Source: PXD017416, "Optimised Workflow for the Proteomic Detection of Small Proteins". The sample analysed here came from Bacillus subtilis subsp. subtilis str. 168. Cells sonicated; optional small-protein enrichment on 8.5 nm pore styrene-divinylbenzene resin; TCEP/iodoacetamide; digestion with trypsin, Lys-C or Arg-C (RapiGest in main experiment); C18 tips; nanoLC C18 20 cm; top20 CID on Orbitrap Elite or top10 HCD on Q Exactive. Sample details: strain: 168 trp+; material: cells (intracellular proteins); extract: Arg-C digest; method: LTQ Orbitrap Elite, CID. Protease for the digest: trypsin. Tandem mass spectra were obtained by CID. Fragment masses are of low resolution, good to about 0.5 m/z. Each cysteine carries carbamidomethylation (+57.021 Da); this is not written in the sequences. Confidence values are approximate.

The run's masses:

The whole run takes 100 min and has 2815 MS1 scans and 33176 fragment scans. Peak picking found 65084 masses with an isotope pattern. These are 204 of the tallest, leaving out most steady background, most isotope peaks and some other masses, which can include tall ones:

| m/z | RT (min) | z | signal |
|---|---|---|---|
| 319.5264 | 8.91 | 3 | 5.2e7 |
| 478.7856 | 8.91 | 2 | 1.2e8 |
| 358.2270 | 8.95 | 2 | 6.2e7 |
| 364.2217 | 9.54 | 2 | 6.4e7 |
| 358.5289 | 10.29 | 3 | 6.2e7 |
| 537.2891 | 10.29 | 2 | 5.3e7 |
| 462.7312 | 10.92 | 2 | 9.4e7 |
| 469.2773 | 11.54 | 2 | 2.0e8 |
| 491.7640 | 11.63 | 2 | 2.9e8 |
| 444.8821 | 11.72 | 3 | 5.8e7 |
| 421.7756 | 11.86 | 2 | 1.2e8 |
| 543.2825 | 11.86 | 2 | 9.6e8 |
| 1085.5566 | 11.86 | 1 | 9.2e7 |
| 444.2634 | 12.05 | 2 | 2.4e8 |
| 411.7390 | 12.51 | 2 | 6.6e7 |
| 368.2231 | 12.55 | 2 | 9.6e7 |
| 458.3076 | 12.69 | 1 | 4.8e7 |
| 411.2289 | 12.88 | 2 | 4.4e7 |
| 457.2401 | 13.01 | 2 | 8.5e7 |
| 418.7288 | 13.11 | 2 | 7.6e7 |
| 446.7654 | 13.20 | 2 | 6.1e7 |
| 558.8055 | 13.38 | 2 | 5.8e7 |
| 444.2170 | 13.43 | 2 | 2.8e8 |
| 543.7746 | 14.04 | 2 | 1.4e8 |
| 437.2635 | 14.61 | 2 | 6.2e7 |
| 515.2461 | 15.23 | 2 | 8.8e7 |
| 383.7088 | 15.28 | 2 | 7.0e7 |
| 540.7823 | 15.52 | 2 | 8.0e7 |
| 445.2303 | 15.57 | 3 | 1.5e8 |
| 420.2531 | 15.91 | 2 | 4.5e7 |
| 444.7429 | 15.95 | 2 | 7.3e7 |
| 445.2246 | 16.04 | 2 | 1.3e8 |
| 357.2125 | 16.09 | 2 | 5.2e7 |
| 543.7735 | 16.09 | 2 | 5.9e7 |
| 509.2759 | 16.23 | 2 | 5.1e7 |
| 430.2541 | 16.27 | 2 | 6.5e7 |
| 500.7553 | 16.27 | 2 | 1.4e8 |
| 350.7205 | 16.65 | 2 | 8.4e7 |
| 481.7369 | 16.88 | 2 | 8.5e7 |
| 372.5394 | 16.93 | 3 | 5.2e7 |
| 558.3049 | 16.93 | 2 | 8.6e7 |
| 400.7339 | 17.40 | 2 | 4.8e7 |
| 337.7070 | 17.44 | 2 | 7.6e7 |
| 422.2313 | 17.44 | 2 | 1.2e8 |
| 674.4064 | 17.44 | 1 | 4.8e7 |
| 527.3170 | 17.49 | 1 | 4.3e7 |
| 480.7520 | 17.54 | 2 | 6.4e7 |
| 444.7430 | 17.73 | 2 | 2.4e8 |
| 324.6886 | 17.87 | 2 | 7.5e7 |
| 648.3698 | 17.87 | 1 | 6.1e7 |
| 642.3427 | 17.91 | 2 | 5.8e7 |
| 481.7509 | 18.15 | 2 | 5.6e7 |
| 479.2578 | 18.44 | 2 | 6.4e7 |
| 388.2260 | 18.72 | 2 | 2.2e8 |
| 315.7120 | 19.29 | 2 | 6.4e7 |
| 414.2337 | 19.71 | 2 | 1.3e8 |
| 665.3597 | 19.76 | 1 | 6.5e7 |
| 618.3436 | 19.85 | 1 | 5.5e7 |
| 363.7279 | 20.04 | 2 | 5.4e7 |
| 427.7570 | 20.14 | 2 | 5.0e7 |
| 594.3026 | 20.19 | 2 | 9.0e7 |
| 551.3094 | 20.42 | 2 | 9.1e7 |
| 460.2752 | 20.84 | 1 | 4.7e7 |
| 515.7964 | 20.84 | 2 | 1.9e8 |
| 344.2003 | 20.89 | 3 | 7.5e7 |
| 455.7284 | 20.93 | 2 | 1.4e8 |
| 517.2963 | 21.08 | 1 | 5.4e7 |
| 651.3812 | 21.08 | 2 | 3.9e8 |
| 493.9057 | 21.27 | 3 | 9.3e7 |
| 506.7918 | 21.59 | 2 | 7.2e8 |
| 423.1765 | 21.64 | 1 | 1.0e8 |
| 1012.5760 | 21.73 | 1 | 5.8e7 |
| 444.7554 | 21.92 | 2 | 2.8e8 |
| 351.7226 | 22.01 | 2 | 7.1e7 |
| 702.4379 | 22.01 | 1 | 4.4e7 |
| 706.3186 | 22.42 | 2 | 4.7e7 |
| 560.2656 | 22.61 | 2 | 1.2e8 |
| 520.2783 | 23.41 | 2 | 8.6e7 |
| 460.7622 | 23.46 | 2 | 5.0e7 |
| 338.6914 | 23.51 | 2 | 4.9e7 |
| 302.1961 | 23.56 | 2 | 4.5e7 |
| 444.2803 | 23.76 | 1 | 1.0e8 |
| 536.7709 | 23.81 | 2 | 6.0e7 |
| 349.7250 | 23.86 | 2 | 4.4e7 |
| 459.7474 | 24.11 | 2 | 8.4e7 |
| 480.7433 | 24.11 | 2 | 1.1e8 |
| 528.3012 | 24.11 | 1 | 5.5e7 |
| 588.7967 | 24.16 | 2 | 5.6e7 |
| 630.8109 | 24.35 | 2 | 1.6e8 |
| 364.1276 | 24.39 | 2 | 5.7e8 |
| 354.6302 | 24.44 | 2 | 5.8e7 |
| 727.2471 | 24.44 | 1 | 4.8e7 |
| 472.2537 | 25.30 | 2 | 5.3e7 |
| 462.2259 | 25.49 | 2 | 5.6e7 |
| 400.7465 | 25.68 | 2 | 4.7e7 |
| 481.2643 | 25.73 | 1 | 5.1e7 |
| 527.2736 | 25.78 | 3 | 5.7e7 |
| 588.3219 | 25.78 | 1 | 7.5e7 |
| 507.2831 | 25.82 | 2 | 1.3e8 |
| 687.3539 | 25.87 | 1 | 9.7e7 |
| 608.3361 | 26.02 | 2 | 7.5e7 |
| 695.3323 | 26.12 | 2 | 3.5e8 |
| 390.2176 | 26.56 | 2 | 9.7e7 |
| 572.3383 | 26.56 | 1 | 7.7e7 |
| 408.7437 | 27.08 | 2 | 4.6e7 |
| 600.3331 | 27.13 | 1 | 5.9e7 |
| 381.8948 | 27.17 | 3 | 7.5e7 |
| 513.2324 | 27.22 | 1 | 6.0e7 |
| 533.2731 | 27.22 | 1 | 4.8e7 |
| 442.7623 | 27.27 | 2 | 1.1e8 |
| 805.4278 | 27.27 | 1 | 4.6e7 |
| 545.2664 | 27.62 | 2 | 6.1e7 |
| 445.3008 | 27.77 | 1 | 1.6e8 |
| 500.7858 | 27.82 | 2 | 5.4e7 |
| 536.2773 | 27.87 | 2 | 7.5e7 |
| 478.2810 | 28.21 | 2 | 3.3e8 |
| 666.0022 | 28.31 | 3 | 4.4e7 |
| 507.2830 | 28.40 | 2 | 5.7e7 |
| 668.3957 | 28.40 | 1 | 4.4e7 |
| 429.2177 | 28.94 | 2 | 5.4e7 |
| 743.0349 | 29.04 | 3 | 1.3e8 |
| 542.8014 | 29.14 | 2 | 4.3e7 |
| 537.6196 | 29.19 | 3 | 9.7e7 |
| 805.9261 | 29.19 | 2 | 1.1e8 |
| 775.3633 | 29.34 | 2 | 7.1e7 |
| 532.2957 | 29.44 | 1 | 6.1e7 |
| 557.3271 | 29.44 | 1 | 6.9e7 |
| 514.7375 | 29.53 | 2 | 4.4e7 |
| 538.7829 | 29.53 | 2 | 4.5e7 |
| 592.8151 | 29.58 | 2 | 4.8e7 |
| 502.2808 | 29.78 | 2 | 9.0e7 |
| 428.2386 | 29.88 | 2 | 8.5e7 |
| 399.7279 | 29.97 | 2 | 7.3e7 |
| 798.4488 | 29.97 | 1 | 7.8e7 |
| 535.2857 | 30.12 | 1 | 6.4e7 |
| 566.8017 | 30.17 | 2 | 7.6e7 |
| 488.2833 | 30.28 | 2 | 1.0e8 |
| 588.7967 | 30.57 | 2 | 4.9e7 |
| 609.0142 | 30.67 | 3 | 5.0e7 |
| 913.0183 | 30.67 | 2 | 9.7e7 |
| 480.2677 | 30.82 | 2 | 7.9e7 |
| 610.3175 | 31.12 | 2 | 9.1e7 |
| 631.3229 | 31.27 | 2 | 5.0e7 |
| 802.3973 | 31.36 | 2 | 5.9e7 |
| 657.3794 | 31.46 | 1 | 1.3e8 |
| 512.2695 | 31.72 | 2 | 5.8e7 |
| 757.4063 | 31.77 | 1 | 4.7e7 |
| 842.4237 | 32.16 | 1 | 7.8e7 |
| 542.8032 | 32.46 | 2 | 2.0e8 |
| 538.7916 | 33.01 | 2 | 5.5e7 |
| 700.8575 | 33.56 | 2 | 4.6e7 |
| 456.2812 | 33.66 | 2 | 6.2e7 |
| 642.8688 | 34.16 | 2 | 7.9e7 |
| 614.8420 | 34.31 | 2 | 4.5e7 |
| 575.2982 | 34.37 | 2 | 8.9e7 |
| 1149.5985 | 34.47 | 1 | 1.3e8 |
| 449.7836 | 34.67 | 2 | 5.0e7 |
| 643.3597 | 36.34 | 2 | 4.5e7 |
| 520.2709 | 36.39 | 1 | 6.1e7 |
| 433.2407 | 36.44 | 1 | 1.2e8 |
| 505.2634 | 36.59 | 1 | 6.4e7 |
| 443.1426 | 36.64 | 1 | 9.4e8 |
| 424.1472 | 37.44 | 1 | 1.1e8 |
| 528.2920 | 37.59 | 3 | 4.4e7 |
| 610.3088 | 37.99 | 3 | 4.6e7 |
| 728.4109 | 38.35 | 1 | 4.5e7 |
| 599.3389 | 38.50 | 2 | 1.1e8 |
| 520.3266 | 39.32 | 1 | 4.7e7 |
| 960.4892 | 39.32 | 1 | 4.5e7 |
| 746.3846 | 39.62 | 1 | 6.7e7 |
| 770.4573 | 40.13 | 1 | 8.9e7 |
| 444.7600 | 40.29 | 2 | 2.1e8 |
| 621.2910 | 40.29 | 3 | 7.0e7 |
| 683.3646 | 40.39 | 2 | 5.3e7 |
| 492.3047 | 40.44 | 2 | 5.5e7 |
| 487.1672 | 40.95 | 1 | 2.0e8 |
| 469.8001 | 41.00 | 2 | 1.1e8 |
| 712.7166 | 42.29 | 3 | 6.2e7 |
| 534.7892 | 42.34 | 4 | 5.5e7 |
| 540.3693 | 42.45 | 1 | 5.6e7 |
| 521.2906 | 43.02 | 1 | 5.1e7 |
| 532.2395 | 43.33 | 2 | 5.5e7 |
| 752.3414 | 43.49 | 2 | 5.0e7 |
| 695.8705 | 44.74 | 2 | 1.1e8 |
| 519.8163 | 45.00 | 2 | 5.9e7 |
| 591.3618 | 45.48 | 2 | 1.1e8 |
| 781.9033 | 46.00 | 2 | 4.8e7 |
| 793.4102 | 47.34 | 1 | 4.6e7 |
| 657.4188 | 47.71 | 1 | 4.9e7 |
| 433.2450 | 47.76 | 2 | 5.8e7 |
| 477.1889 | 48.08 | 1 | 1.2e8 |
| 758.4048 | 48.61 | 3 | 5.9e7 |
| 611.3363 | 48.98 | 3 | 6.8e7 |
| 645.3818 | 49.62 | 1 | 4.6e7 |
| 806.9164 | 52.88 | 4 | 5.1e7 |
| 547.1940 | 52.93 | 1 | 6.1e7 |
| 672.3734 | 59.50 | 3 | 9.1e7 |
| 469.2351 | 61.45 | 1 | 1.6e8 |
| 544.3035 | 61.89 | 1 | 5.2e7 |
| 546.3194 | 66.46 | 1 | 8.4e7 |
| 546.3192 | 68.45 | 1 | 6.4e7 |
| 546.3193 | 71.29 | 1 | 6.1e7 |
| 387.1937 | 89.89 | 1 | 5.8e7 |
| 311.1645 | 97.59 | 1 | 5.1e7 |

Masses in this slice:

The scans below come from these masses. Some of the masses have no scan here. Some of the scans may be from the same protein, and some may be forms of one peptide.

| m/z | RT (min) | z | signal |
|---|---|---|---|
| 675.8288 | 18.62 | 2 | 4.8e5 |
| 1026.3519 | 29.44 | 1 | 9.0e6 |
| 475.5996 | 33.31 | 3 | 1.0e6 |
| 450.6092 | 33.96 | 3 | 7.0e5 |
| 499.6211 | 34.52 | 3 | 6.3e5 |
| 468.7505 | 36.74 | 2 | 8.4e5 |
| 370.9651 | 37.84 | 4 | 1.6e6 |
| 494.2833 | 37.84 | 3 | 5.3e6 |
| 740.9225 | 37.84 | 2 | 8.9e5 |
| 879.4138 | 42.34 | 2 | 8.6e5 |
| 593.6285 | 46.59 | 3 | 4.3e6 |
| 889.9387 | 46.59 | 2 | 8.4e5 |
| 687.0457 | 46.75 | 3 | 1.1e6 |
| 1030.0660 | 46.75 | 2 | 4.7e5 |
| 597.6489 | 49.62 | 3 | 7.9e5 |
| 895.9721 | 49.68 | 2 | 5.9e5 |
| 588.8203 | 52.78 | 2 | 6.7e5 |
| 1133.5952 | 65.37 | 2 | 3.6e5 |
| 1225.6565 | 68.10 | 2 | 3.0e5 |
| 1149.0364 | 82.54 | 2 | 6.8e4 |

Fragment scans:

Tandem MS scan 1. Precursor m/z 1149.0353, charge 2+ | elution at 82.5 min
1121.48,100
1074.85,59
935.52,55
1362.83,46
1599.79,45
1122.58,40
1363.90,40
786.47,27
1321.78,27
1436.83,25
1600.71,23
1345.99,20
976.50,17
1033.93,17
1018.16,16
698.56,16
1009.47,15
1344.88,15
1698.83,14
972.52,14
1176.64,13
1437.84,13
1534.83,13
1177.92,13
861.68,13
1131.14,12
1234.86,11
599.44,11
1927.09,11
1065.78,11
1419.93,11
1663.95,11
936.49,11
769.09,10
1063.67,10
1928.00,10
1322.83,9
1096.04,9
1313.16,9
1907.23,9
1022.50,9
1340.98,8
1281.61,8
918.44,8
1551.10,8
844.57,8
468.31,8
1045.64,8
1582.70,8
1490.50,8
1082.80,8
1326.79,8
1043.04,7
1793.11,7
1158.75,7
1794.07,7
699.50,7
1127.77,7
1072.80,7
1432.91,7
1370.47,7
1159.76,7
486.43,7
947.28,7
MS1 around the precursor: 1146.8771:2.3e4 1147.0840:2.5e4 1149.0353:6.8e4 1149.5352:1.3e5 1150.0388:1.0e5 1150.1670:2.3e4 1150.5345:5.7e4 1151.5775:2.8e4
Call: ASLVDIVYDSIWGDEENQLM (99%)
From: Glycine betaine/carnitine/choline transport ATP-binding protein OpuCA (opuCA, O34992)
Marked peaks: y9 1121.48, y8 935.52, b12 1362.83, y13 1599.79, y9 iso1 1122.58, b12 iso1 1363.90, y11 1321.78, y12 1436.83, y13 iso1 1600.71, b9 976.50, b7 698.56, b12-H2O 1344.88, y14 1698.83, b11 1176.64, y12 iso1 1437.84, b14 1534.83, b8 861.68, y10 1234.86, b6 599.44, y16 1927.09, b13 1419.93, b15 1663.95, y8 iso1 936.49, b10 1063.67, y16 iso1 1928.00, y11 iso1 1322.83, b17 1907.23, y8-NH3 918.44, b5-H2O 468.31, b10-H2O 1045.64, y13-NH3 1582.70, b16 1793.11, b11-H2O 1158.75, b7 iso1 699.50, b5 486.43

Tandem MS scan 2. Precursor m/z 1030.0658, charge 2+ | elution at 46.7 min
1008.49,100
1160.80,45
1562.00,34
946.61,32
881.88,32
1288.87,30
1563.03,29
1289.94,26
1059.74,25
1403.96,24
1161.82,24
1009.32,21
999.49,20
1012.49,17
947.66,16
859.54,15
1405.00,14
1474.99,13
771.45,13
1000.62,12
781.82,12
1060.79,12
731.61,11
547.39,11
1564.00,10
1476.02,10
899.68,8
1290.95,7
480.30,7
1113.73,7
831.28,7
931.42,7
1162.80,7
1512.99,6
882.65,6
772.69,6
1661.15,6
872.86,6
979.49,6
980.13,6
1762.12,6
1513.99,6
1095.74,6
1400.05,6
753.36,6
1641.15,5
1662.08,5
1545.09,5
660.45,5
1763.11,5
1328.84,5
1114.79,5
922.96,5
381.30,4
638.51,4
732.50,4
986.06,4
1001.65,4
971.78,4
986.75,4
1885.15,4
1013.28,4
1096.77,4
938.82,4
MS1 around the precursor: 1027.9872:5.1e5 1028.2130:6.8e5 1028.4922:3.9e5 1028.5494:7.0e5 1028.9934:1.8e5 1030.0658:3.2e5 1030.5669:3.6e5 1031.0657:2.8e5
Call: TPVTVSADKTLSQAIQLMR (99%)
From: Glycine betaine/carnitine/choline transport ATP-binding protein OpuCA (opuCA, O34992)
Marked peaks: y10 1160.80, y14 1562.00, y8 946.61, y16^2 881.88, y11 1288.87, y14 iso1 1563.03, y11 iso1 1289.94, y9 1059.74, y12 1403.96, y10 iso1 1161.82, y8 iso1 947.66, y7 859.54, y12 iso1 1405.00, y13 1474.99, b8 771.45, y14^2 781.82, y9 iso1 1060.79, y6 731.61, y4 547.39, y13 iso1 1476.02, b9 899.68, b5-H2O 480.30, b11 1113.73, y15^2 831.28, b15 1512.99, y15 1661.15, y16 1762.12, b15 iso1 1513.99, b11-H2O 1095.74, b14 1400.05, b8-H2O 753.36, b16 1641.15, y15 iso1 1662.08, y14-NH3 1545.09, y5 660.45, y16 iso1 1763.11, b13 1328.84, b11 iso1 1114.79, b4-H2O 381.30, b7-H2O 638.51, y6 iso1 732.50, b18 1885.15

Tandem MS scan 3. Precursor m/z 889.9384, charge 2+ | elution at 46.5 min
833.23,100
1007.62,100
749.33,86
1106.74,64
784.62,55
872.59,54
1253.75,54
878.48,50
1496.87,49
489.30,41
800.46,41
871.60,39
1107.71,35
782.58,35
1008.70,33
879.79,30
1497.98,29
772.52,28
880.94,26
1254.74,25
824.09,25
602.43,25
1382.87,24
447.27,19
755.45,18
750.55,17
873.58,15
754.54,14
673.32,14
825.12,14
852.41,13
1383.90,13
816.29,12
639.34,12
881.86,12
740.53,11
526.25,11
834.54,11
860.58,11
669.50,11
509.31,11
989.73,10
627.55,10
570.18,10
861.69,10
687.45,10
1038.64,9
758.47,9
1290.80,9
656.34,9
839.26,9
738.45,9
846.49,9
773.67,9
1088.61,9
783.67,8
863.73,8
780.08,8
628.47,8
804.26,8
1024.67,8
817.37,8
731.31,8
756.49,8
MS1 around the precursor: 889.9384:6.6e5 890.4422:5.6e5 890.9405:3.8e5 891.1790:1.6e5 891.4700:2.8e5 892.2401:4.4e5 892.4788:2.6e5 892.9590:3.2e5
Call: NPANEFVEEFIGKER (99%)
From: Glycine betaine/carnitine/choline transport ATP-binding protein OpuCA (opuCA, O34992)
Marked peaks: y14^2 833.23, y8 1007.62, y6 or y12^2 749.33, y9 1106.74, y13^2 784.62, y10 1253.75, y7 878.48, y12 1496.87, y4 489.30, y9 iso1 1107.71, y8 iso1 1008.70, y12 iso1 1497.98, b7 772.52, y10 iso1 1254.74, y5 602.43, y11 1382.87, b7-NH3 755.45, b7-H2O 754.54, b6 673.32, y11 iso1 1383.90, b5 526.25, y7-H2O 860.58, b5-NH3 509.31, y10^2 627.55, b11 1290.80, b6-NH3 656.34, b7 iso1 773.67, y9-H2O 1088.61, b7-NH3 iso1 756.49

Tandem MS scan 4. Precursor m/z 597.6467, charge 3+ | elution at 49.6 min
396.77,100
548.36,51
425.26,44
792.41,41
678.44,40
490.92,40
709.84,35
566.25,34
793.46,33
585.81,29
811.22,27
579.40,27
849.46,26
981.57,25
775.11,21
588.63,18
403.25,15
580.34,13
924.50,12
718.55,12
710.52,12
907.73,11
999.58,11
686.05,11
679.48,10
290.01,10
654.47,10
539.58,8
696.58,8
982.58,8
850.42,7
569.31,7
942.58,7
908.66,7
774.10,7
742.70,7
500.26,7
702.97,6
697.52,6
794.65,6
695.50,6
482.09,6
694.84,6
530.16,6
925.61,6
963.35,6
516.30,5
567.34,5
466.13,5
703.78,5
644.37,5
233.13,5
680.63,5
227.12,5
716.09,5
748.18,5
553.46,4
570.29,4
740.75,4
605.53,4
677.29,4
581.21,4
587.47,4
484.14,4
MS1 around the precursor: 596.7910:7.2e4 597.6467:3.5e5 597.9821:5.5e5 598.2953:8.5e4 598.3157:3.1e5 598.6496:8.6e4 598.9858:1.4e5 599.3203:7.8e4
Call: ELLKLVDMGPEYLDR (99%)
From: Glycine betaine/carnitine/choline transport ATP-binding protein OpuCA (opuCA, O34992)
Marked peaks: y6^2 396.77, y9^2 548.36, y7^2 425.26, y6 792.41, b6-H2O 678.44, y8^2 490.92, y4 566.25, b5-H2O 579.40, y7 849.46, b9-H2O 981.57, y13^2 775.11, y3 403.25, b8-H2O 924.50, y12^2 718.55, b9 999.58, b12-H2O^2 686.05, y2 290.01, y11^2 654.47, b6 696.58, y7 iso1 850.42, b8 942.58, b9^2 500.26, b12^2 694.84, b8-H2O iso1 925.61, y4 iso1 567.34

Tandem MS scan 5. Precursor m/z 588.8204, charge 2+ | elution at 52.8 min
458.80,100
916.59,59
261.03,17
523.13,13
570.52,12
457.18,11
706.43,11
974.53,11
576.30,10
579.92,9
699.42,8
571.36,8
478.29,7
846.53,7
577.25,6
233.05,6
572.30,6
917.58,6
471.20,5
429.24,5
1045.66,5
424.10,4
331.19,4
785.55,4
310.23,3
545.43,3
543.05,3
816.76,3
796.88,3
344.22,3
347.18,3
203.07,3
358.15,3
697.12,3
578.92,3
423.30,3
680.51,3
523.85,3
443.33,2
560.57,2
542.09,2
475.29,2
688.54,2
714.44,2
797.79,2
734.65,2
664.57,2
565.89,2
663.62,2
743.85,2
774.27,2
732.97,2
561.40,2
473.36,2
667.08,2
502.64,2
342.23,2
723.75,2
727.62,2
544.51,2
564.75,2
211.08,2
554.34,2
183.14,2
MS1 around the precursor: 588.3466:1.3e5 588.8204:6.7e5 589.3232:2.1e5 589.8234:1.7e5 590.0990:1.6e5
Call: MEPIEVFKAL (99%)
From: Uncharacterized HTH-type transcriptional regulator YbzH (ybzH, C0H3S9)
Marked peaks: y8^2 458.80, y8 916.59, b2 261.03, y9^2 or b9^2 523.13, y6 706.43, b8 974.53, prec-H2O^2 579.92, b6 699.42, y4 478.29, b7 846.53, a2 233.05, y8 iso1 917.58, b4 471.20, y3 331.19, y2 203.07, b3 358.15, a4 443.33, y6-H2O 688.54

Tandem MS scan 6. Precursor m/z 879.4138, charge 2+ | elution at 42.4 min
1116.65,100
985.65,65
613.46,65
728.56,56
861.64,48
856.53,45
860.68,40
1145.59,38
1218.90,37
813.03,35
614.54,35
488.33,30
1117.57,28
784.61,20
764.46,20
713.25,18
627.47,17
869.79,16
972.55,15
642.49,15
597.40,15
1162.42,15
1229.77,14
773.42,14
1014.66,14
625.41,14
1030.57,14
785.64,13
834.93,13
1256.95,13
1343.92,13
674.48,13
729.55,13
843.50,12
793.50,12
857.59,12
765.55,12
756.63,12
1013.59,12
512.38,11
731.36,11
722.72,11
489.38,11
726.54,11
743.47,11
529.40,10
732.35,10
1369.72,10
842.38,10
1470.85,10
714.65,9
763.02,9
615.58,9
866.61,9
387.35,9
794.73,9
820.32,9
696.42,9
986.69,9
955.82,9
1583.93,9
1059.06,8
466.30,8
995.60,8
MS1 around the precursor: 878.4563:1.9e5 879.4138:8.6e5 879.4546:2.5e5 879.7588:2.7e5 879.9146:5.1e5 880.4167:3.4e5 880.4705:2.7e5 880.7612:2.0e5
Call: IDGENIMEQDPVELR (99%)
From: Glycine betaine/carnitine/choline transport ATP-binding protein OpuCA (opuCA, O34992)
Marked peaks: y9 1116.65, y8 985.65, y5 613.46, y6 728.56, y7 856.53, b10 1145.59, y5 iso1 614.54, y9 iso1 1117.57, b6 642.49, y10 1229.77, b7 773.42, b6-NH3 625.41, b9 1030.57, y6 iso1 729.55, y7 iso1 857.59, b9-NH3 1013.59, b5-NH3 512.38, b5 529.40, b13 1470.85, a4 387.35, y8 iso1 986.69, b14 1583.93

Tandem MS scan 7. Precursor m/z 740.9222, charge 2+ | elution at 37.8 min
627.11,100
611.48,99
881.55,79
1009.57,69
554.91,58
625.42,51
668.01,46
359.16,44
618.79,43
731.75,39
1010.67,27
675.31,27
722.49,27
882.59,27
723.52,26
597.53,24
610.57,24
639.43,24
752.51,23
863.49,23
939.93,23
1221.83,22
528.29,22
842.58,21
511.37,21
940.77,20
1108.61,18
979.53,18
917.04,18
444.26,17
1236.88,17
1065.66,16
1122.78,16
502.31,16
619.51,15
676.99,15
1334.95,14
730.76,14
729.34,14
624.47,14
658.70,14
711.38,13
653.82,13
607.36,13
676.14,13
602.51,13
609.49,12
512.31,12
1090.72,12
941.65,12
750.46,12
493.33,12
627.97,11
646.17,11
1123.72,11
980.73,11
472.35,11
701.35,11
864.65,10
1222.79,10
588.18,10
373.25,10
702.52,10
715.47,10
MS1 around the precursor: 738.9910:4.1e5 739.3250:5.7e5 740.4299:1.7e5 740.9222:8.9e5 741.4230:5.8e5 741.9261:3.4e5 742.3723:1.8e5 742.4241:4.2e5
Call: MLNIKEIHELIK (90%)
From: Biotin carboxyl carrier protein of acetyl-CoA carboxylase (accB, P49786)
Marked peaks: b10^2 611.48, y7 881.55, y8 1009.57, b9^2 554.91, b11^2 668.01, b3 359.16, y10^2 618.79, prec-H2O^2 731.75, y8 iso1 1010.67, y7 iso1 882.59, y5 639.43, y6 752.51, y7-H2O 863.49, b10 1221.83, b7 842.58, b9 1108.61, b8 979.53, a4 444.26, y10 1236.88, y9 1122.78, y4 502.31, b11 1334.95, b6 729.34, b6-H2O 711.38, b9-H2O 1090.72, y9 iso1 1123.72, b4 472.35, y7-H2O iso1 864.65, b10 iso1 1222.79, y3 373.25

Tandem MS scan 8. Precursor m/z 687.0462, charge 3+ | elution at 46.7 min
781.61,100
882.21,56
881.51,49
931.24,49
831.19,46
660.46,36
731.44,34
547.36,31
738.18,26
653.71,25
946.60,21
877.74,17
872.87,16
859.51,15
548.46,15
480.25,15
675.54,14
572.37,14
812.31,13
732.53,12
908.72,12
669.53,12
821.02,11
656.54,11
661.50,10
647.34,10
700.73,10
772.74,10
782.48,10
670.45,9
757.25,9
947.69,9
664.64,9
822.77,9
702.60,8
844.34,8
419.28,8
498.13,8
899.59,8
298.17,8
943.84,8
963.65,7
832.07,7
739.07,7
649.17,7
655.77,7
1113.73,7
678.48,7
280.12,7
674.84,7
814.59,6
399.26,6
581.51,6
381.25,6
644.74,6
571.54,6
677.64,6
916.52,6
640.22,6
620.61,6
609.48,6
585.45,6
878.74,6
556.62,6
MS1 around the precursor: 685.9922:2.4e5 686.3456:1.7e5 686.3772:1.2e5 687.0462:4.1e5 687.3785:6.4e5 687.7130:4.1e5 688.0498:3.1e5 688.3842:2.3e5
Same neutral mass as scan 2, at another charge and at about the same time. The peaks in common include that scan's y4, y5, y6, y7, y8, y14^2, y15^2 and y16^2.
Call: TPVTVSADKTLSQAIQLMR (99%)
From: Glycine betaine/carnitine/choline transport ATP-binding protein OpuCA (opuCA, O34992)
Marked peaks: y14^2 781.61, y16^2 881.51, y17^2 931.24, y15^2 831.19, y5 660.46, y6 731.44, y4 547.36, y13^2 738.18, y18^3 653.71, y8 946.60, b17^2 877.74, y7 859.51, y4 iso1 548.46, b5-H2O 480.25, y6 iso1 732.53, b16^2 821.02, y5 iso1 661.50, b14^2 700.73, b15^2 757.25, y8 iso1 947.69, y12^2 702.60, y3 419.28, b9 899.59, b3 298.17, b11 1113.73, b3-H2O 280.12, b4 399.26, b4-H2O 381.25, b6 585.45

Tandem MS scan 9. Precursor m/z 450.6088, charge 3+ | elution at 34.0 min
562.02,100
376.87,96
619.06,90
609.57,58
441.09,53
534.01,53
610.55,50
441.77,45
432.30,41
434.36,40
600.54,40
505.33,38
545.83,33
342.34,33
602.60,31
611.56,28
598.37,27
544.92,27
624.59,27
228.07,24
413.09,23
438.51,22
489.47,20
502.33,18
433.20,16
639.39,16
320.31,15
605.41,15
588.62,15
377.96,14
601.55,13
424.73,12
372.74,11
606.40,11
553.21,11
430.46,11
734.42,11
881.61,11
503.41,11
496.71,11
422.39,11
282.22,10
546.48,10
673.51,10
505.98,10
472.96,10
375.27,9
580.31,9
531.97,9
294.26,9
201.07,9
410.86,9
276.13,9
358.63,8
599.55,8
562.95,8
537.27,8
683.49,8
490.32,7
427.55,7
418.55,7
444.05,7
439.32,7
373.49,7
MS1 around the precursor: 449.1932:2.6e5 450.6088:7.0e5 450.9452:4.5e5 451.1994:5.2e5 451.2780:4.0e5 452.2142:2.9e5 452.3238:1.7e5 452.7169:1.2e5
Against scan 7, this peptide measures about 131.03 Da lighter. Shared peaks include scan 7's y4, y5, y7 and y10^2. Moved by the same mass, divided by the ion's charge: scan 7's b3 to 228.07 (b2 here), b6 to 598.37 (b5 here), b9^2 to 489.47 (b8^2 here), b10^2 to 545.83 (b9^2 here), b11^2 to 602.60 (b10^2 here).
Call: LNIKEIHELIK (99%)
From: Biotin carboxyl carrier protein of acetyl-CoA carboxylase (accB, P49786)
Marked peaks: y9^2 562.02, y6^2 376.87, y10^2 619.06, y7^2 441.09, y8^2 505.33, b9^2 545.83, b10^2 602.60, b5 598.37, b2 228.07, b8^2 489.47, y4 502.33, y5 639.39, y5^2 320.31, b7^2 424.73, y7 881.61, b5 iso1 599.55

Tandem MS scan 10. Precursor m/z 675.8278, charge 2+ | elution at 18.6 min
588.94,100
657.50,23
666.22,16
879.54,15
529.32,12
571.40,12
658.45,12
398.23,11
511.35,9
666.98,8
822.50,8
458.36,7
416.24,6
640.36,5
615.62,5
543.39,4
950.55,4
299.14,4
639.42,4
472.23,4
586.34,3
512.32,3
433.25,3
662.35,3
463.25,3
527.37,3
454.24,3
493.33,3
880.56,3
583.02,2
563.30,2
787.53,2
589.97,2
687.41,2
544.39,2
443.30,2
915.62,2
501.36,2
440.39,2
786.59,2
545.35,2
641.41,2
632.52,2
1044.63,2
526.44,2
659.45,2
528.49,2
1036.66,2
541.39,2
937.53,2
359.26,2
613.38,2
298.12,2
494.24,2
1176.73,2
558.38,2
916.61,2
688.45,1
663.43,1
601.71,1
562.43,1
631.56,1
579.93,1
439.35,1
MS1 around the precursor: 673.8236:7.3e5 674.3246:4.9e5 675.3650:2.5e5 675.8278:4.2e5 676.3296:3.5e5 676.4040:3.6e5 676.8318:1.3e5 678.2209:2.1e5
Call: SSPEAGPYVTAGSK (99%)
From: Biotin carboxyl carrier protein of acetyl-CoA carboxylase (accB, P49786)
Marked peaks: y12^2 588.94, y9 879.54, b6 529.32, b6-H2O 511.35, y8 822.50, y10 950.55, b5 472.23, b6-H2O iso1 512.32, y5 463.25, b5-H2O 454.24, y9 iso1 880.56, a6 501.36, y9^2 440.39

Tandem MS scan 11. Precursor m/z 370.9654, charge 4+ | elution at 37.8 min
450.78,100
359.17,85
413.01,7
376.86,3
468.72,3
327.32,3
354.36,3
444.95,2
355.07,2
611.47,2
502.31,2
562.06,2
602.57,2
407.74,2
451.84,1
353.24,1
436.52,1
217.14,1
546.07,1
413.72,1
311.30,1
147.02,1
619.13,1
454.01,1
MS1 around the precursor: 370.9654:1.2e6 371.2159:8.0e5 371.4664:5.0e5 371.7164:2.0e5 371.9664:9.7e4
Call: MLNIKEIHELIK (95%)
From: Biotin carboxyl carrier protein of acetyl-CoA carboxylase (accB, P49786)
Marked peaks: y11^3 450.78, b3 359.17, y6^2 376.86, b8^3 327.32

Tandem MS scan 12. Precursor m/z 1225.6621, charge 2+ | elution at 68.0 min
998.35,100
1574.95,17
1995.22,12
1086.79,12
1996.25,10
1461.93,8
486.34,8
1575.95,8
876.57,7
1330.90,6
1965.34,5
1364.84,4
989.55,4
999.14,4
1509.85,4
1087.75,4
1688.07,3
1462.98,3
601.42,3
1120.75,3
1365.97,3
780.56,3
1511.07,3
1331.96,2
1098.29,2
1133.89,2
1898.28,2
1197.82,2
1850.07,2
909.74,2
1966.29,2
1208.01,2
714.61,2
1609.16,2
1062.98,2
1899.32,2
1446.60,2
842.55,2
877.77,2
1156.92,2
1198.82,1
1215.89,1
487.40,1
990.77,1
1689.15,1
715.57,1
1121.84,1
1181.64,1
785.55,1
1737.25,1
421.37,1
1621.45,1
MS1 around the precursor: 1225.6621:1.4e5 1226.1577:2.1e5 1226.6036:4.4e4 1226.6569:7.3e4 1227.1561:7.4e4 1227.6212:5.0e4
Call: ALAAEPPLILMDEPFGALDPITR (99%)
From: Glycine betaine/carnitine/choline transport ATP-binding protein OpuCA (opuCA, O34992) (or a close relative)
Marked peaks: y18^2 998.35, y14 1574.95, y18 1995.22, y10 1086.79, y18 iso1 1996.25, y13 or b14 1461.93, y4 486.34, y14 iso1 1575.95, b9 876.57, y12 1330.90, b19 1965.34, b13 1364.84, y10 iso1 1087.75, y15 1688.07, y5 601.42, b11 1120.75, b13 iso1 1365.97, y12 iso1 1331.96, y20^2 1098.29, y21^2 1133.89, y17 1898.28, y11-H2O 1197.82, b19 iso1 1966.29, y6 714.61, y17 iso1 1899.32, y4 iso1 487.40, y15 iso1 1689.15, b11 iso1 1121.84

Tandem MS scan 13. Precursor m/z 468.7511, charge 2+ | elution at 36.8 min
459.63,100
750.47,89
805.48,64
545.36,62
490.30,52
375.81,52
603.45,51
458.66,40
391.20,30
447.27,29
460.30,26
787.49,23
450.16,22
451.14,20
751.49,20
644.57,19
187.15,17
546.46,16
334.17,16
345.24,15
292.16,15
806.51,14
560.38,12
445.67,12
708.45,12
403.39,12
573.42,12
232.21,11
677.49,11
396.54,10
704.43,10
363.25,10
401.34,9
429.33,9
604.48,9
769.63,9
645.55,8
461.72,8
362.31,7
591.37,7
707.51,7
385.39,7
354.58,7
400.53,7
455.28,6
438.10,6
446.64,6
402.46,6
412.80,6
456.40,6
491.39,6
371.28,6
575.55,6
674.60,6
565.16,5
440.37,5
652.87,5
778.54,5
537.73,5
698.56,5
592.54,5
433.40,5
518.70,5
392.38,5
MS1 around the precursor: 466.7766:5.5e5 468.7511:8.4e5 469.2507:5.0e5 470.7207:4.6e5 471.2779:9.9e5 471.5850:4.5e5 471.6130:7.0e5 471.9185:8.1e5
Call: ADFLKTEI (99%)
From: Uncharacterized HTH-type transcriptional regulator YbzH (ybzH, C0H3S9)
Marked peaks: prec-H2O^2 459.63, y6 750.47, b7 805.48, y4 490.30, y6^2 375.81, y5 603.45, b4 447.27, b7-H2O 787.49, y6 iso1 751.49, b2 187.15, b3 334.17, y3-NH3 345.24, b7 iso1 806.51, b7^2 403.39, b4-H2O 429.33, y5 iso1 604.48, y3 362.31, y4 iso1 491.39, y7^2 433.40

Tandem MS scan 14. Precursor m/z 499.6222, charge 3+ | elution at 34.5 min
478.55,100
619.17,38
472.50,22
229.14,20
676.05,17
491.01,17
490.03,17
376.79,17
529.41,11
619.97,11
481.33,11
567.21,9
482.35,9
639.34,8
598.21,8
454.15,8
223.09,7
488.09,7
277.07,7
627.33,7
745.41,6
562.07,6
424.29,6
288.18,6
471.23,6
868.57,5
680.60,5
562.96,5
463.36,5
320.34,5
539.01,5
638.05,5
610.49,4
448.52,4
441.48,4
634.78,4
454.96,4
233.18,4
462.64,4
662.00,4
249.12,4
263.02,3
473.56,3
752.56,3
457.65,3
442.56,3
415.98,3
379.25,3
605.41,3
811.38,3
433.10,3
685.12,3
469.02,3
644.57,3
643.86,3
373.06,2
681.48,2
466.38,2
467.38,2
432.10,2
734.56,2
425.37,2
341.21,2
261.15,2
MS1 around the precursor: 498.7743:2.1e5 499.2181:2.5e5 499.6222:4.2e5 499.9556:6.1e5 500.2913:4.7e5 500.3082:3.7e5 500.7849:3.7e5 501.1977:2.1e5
Compared with scan 7, the neutral mass is about 16.01 Da heavier. Recurring here: that scan's y5 and y6. Shifted by that mass, divided by the ion's charge: scan 7's b4 to 488.09, b6 to 745.41, b11^2 to 676.05.
Call: M(+15.99)LNIKEIHELIK (99%)
From: Biotin carboxyl carrier protein of acetyl-CoA carboxylase (accB, P49786)
Marked peaks: y10^2 or b10^2 619.17, b11^2 676.05, y6^2 376.79, y5 639.34, b4 488.09, b6 745.41, y6 752.56, b2 261.15

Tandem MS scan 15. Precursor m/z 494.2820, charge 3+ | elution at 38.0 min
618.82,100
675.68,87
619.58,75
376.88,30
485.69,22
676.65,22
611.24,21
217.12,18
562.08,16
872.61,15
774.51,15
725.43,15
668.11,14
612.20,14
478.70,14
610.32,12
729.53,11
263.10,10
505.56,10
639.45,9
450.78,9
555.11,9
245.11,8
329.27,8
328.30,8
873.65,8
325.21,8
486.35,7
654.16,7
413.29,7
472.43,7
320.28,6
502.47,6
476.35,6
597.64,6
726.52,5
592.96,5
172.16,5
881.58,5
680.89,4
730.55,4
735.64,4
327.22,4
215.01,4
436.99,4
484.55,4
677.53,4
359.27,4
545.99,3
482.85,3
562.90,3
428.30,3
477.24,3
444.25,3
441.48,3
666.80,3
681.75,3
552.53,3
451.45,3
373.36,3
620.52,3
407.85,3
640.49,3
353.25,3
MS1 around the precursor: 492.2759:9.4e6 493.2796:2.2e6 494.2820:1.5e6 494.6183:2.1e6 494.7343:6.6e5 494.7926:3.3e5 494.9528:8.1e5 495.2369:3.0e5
Same neutral mass as scan 7, at another charge and at about the same time. Recurring here: scan 7's b9^2, b10^2, b11^2, y3, y4, y5, y7 and y10^2.
Call: MLNIKEIHELIK (90%)
From: Biotin carboxyl carrier protein of acetyl-CoA carboxylase (accB, P49786)
Marked peaks: y10^2 618.82, y11^2 675.68, y6^2 376.88, b10^2 611.24, a2 217.12, y9^2 562.08, b11^2 668.11, b6 729.53, y8^2 505.56, y5 639.45, y11^3 450.78, b9^2 555.11, b2 245.11, b4 472.43, y4 502.47, y7 881.58, b6 iso1 730.55, b3 359.27, y7^2 441.48, y3 373.36, y5 iso1 640.49

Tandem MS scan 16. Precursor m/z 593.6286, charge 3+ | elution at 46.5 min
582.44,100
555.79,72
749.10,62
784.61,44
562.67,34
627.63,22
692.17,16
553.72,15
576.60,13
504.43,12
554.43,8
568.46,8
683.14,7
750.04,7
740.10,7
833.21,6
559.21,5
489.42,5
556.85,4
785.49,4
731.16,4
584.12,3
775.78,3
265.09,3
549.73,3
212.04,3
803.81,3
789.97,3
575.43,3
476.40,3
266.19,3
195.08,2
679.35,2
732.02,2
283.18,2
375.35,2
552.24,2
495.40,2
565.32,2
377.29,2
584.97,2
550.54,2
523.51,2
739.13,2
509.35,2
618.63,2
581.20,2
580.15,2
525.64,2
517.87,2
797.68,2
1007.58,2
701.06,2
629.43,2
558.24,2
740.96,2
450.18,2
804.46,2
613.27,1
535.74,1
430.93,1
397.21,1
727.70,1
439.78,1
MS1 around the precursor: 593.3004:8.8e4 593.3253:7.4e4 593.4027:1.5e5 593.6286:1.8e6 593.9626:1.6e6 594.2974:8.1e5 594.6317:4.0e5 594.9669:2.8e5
The same neutral mass as scan 3, in a different charge state and at about the same time. Shared peaks include scan 3's y4, y10^2, y13^2 and y14^2.
Call: NPANEFVEEFIGKER (99%)
From: Glycine betaine/carnitine/choline transport ATP-binding protein OpuCA (opuCA, O34992)
Marked peaks: y14^3 555.79, y12^2 749.10, y13^2 784.61, y10^2 627.63, y11^2 692.17, y9^2 553.72, y8^2 504.43, y14^2 833.21, y4 489.42, b3-H2O 265.09, b2 212.04, b2-NH3 195.08, b3 283.18, y6^2 375.35

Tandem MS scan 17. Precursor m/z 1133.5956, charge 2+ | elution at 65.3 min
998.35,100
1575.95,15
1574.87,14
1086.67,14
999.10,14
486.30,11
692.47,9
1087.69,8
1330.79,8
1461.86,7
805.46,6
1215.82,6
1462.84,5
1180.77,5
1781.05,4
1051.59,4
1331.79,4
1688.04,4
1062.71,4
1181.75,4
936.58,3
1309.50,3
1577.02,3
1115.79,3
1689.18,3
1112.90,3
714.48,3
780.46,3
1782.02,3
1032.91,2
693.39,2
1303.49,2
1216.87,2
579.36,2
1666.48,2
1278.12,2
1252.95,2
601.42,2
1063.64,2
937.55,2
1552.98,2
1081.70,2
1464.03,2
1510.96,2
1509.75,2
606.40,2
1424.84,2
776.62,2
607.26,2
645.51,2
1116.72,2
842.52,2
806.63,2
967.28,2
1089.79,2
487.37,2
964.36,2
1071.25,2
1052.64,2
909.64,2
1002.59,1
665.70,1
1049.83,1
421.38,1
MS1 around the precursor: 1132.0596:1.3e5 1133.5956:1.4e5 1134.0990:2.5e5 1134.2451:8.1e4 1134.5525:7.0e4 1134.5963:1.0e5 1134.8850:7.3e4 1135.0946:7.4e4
Against scan 12, this peptide measures about 184.13 Da lighter. Recurring here: scan 12's y4, y5, y6, y10, y12, y14, y15 and y18^2. Moved by the same mass: scan 12's b9 to 692.47 (b7 here), b11 to 936.58 (b9 here), b13 to 1180.77 (b11 here), b19 to 1781.05 (b17 here).
Call: AAEPPLILMDEPFGALDPITR (99%)
From: Glycine betaine/carnitine/choline transport ATP-binding protein OpuCA (opuCA, O34992) (or a close relative)
Marked peaks: y18^2 998.35, y14 iso1 1575.95, y14 1574.87, y10 1086.67, y4 486.30, b7 692.47, y10 iso1 1087.69, y12 1330.79, y13 1461.86, b8 805.46, y11 1215.82, y13 iso1 1462.84, b11 1180.77, b17 1781.05, b10 1051.59, y12 iso1 1331.79, y15 1688.04, y19^2 1062.71, b11 iso1 1181.75, b9 936.58, y15 iso1 1689.18, y6 714.48, b17 iso1 1782.02, b7 iso1 693.39, y11 iso1 1216.87, b6 579.36, y5 601.42, b9 iso1 937.55, b15 1552.98, b13 1424.84, y8 842.52, b8 iso1 806.63, y4 iso1 487.37, b10 iso1 1052.64

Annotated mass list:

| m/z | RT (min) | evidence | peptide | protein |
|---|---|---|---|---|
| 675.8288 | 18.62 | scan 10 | SSPEAGPYVTAGSK | accB |
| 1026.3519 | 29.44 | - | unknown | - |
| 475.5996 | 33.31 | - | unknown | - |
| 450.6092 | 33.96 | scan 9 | LNIKEIHELIK | accB |
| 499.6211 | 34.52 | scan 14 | M(+15.99)LNIKEIHELIK | accB |
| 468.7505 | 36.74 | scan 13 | ADFLKTEI | ybzH |
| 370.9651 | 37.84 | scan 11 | MLNIKEIHELIK | accB |
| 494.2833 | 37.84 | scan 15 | MLNIKEIHELIK | accB |
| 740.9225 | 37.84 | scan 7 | MLNIKEIHELIK | accB |
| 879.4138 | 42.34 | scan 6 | IDGENIMEQDPVELR | opuCA |
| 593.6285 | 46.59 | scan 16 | NPANEFVEEFIGKER | opuCA |
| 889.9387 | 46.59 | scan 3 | NPANEFVEEFIGKER | opuCA |
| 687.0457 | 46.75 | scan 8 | TPVTVSADKTLSQAIQLMR | opuCA |
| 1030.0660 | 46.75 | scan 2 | TPVTVSADKTLSQAIQLMR | opuCA |
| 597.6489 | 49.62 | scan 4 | ELLKLVDMGPEYLDR | opuCA |
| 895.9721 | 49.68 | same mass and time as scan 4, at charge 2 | ELLKLVDMGPEYLDR | opuCA |
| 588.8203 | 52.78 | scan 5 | MEPIEVFKAL | ybzH |
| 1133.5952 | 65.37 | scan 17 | AAEPPLILMDEPFGALDPITR | opuCA (or a close relative) |
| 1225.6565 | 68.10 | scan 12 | ALAAEPPLILMDEPFGALDPITR | opuCA (or a close relative) |
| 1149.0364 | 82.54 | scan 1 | ASLVDIVYDSIWGDEENQLM | opuCA |

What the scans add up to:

- Scans 1, 2, 3, 4, 6, 8, 12, 16 and 17: 7 peptides of Glycine betaine/carnitine/choline transport ATP-binding protein OpuCA (opuCA, O34992). These scans cover residues 61-75, 117-131, 149-171, 226-240, 258-276 and 359-378 of its 380 residues. 2 of the peptides could also come from a close relative.
- Scans 5 and 13: 2 peptides of Uncharacterized HTH-type transcriptional regulator YbzH (ybzH, C0H3S9). These scans cover residues 1-10 and 93-100 of its 100 residues.
- Scans 7, 9, 10, 11, 14 and 15: 3 peptides of Biotin carboxyl carrier protein of acetyl-CoA carboxylase (accB, P49786). These scans cover residues 1-12 and 96-109 of its 159 residues.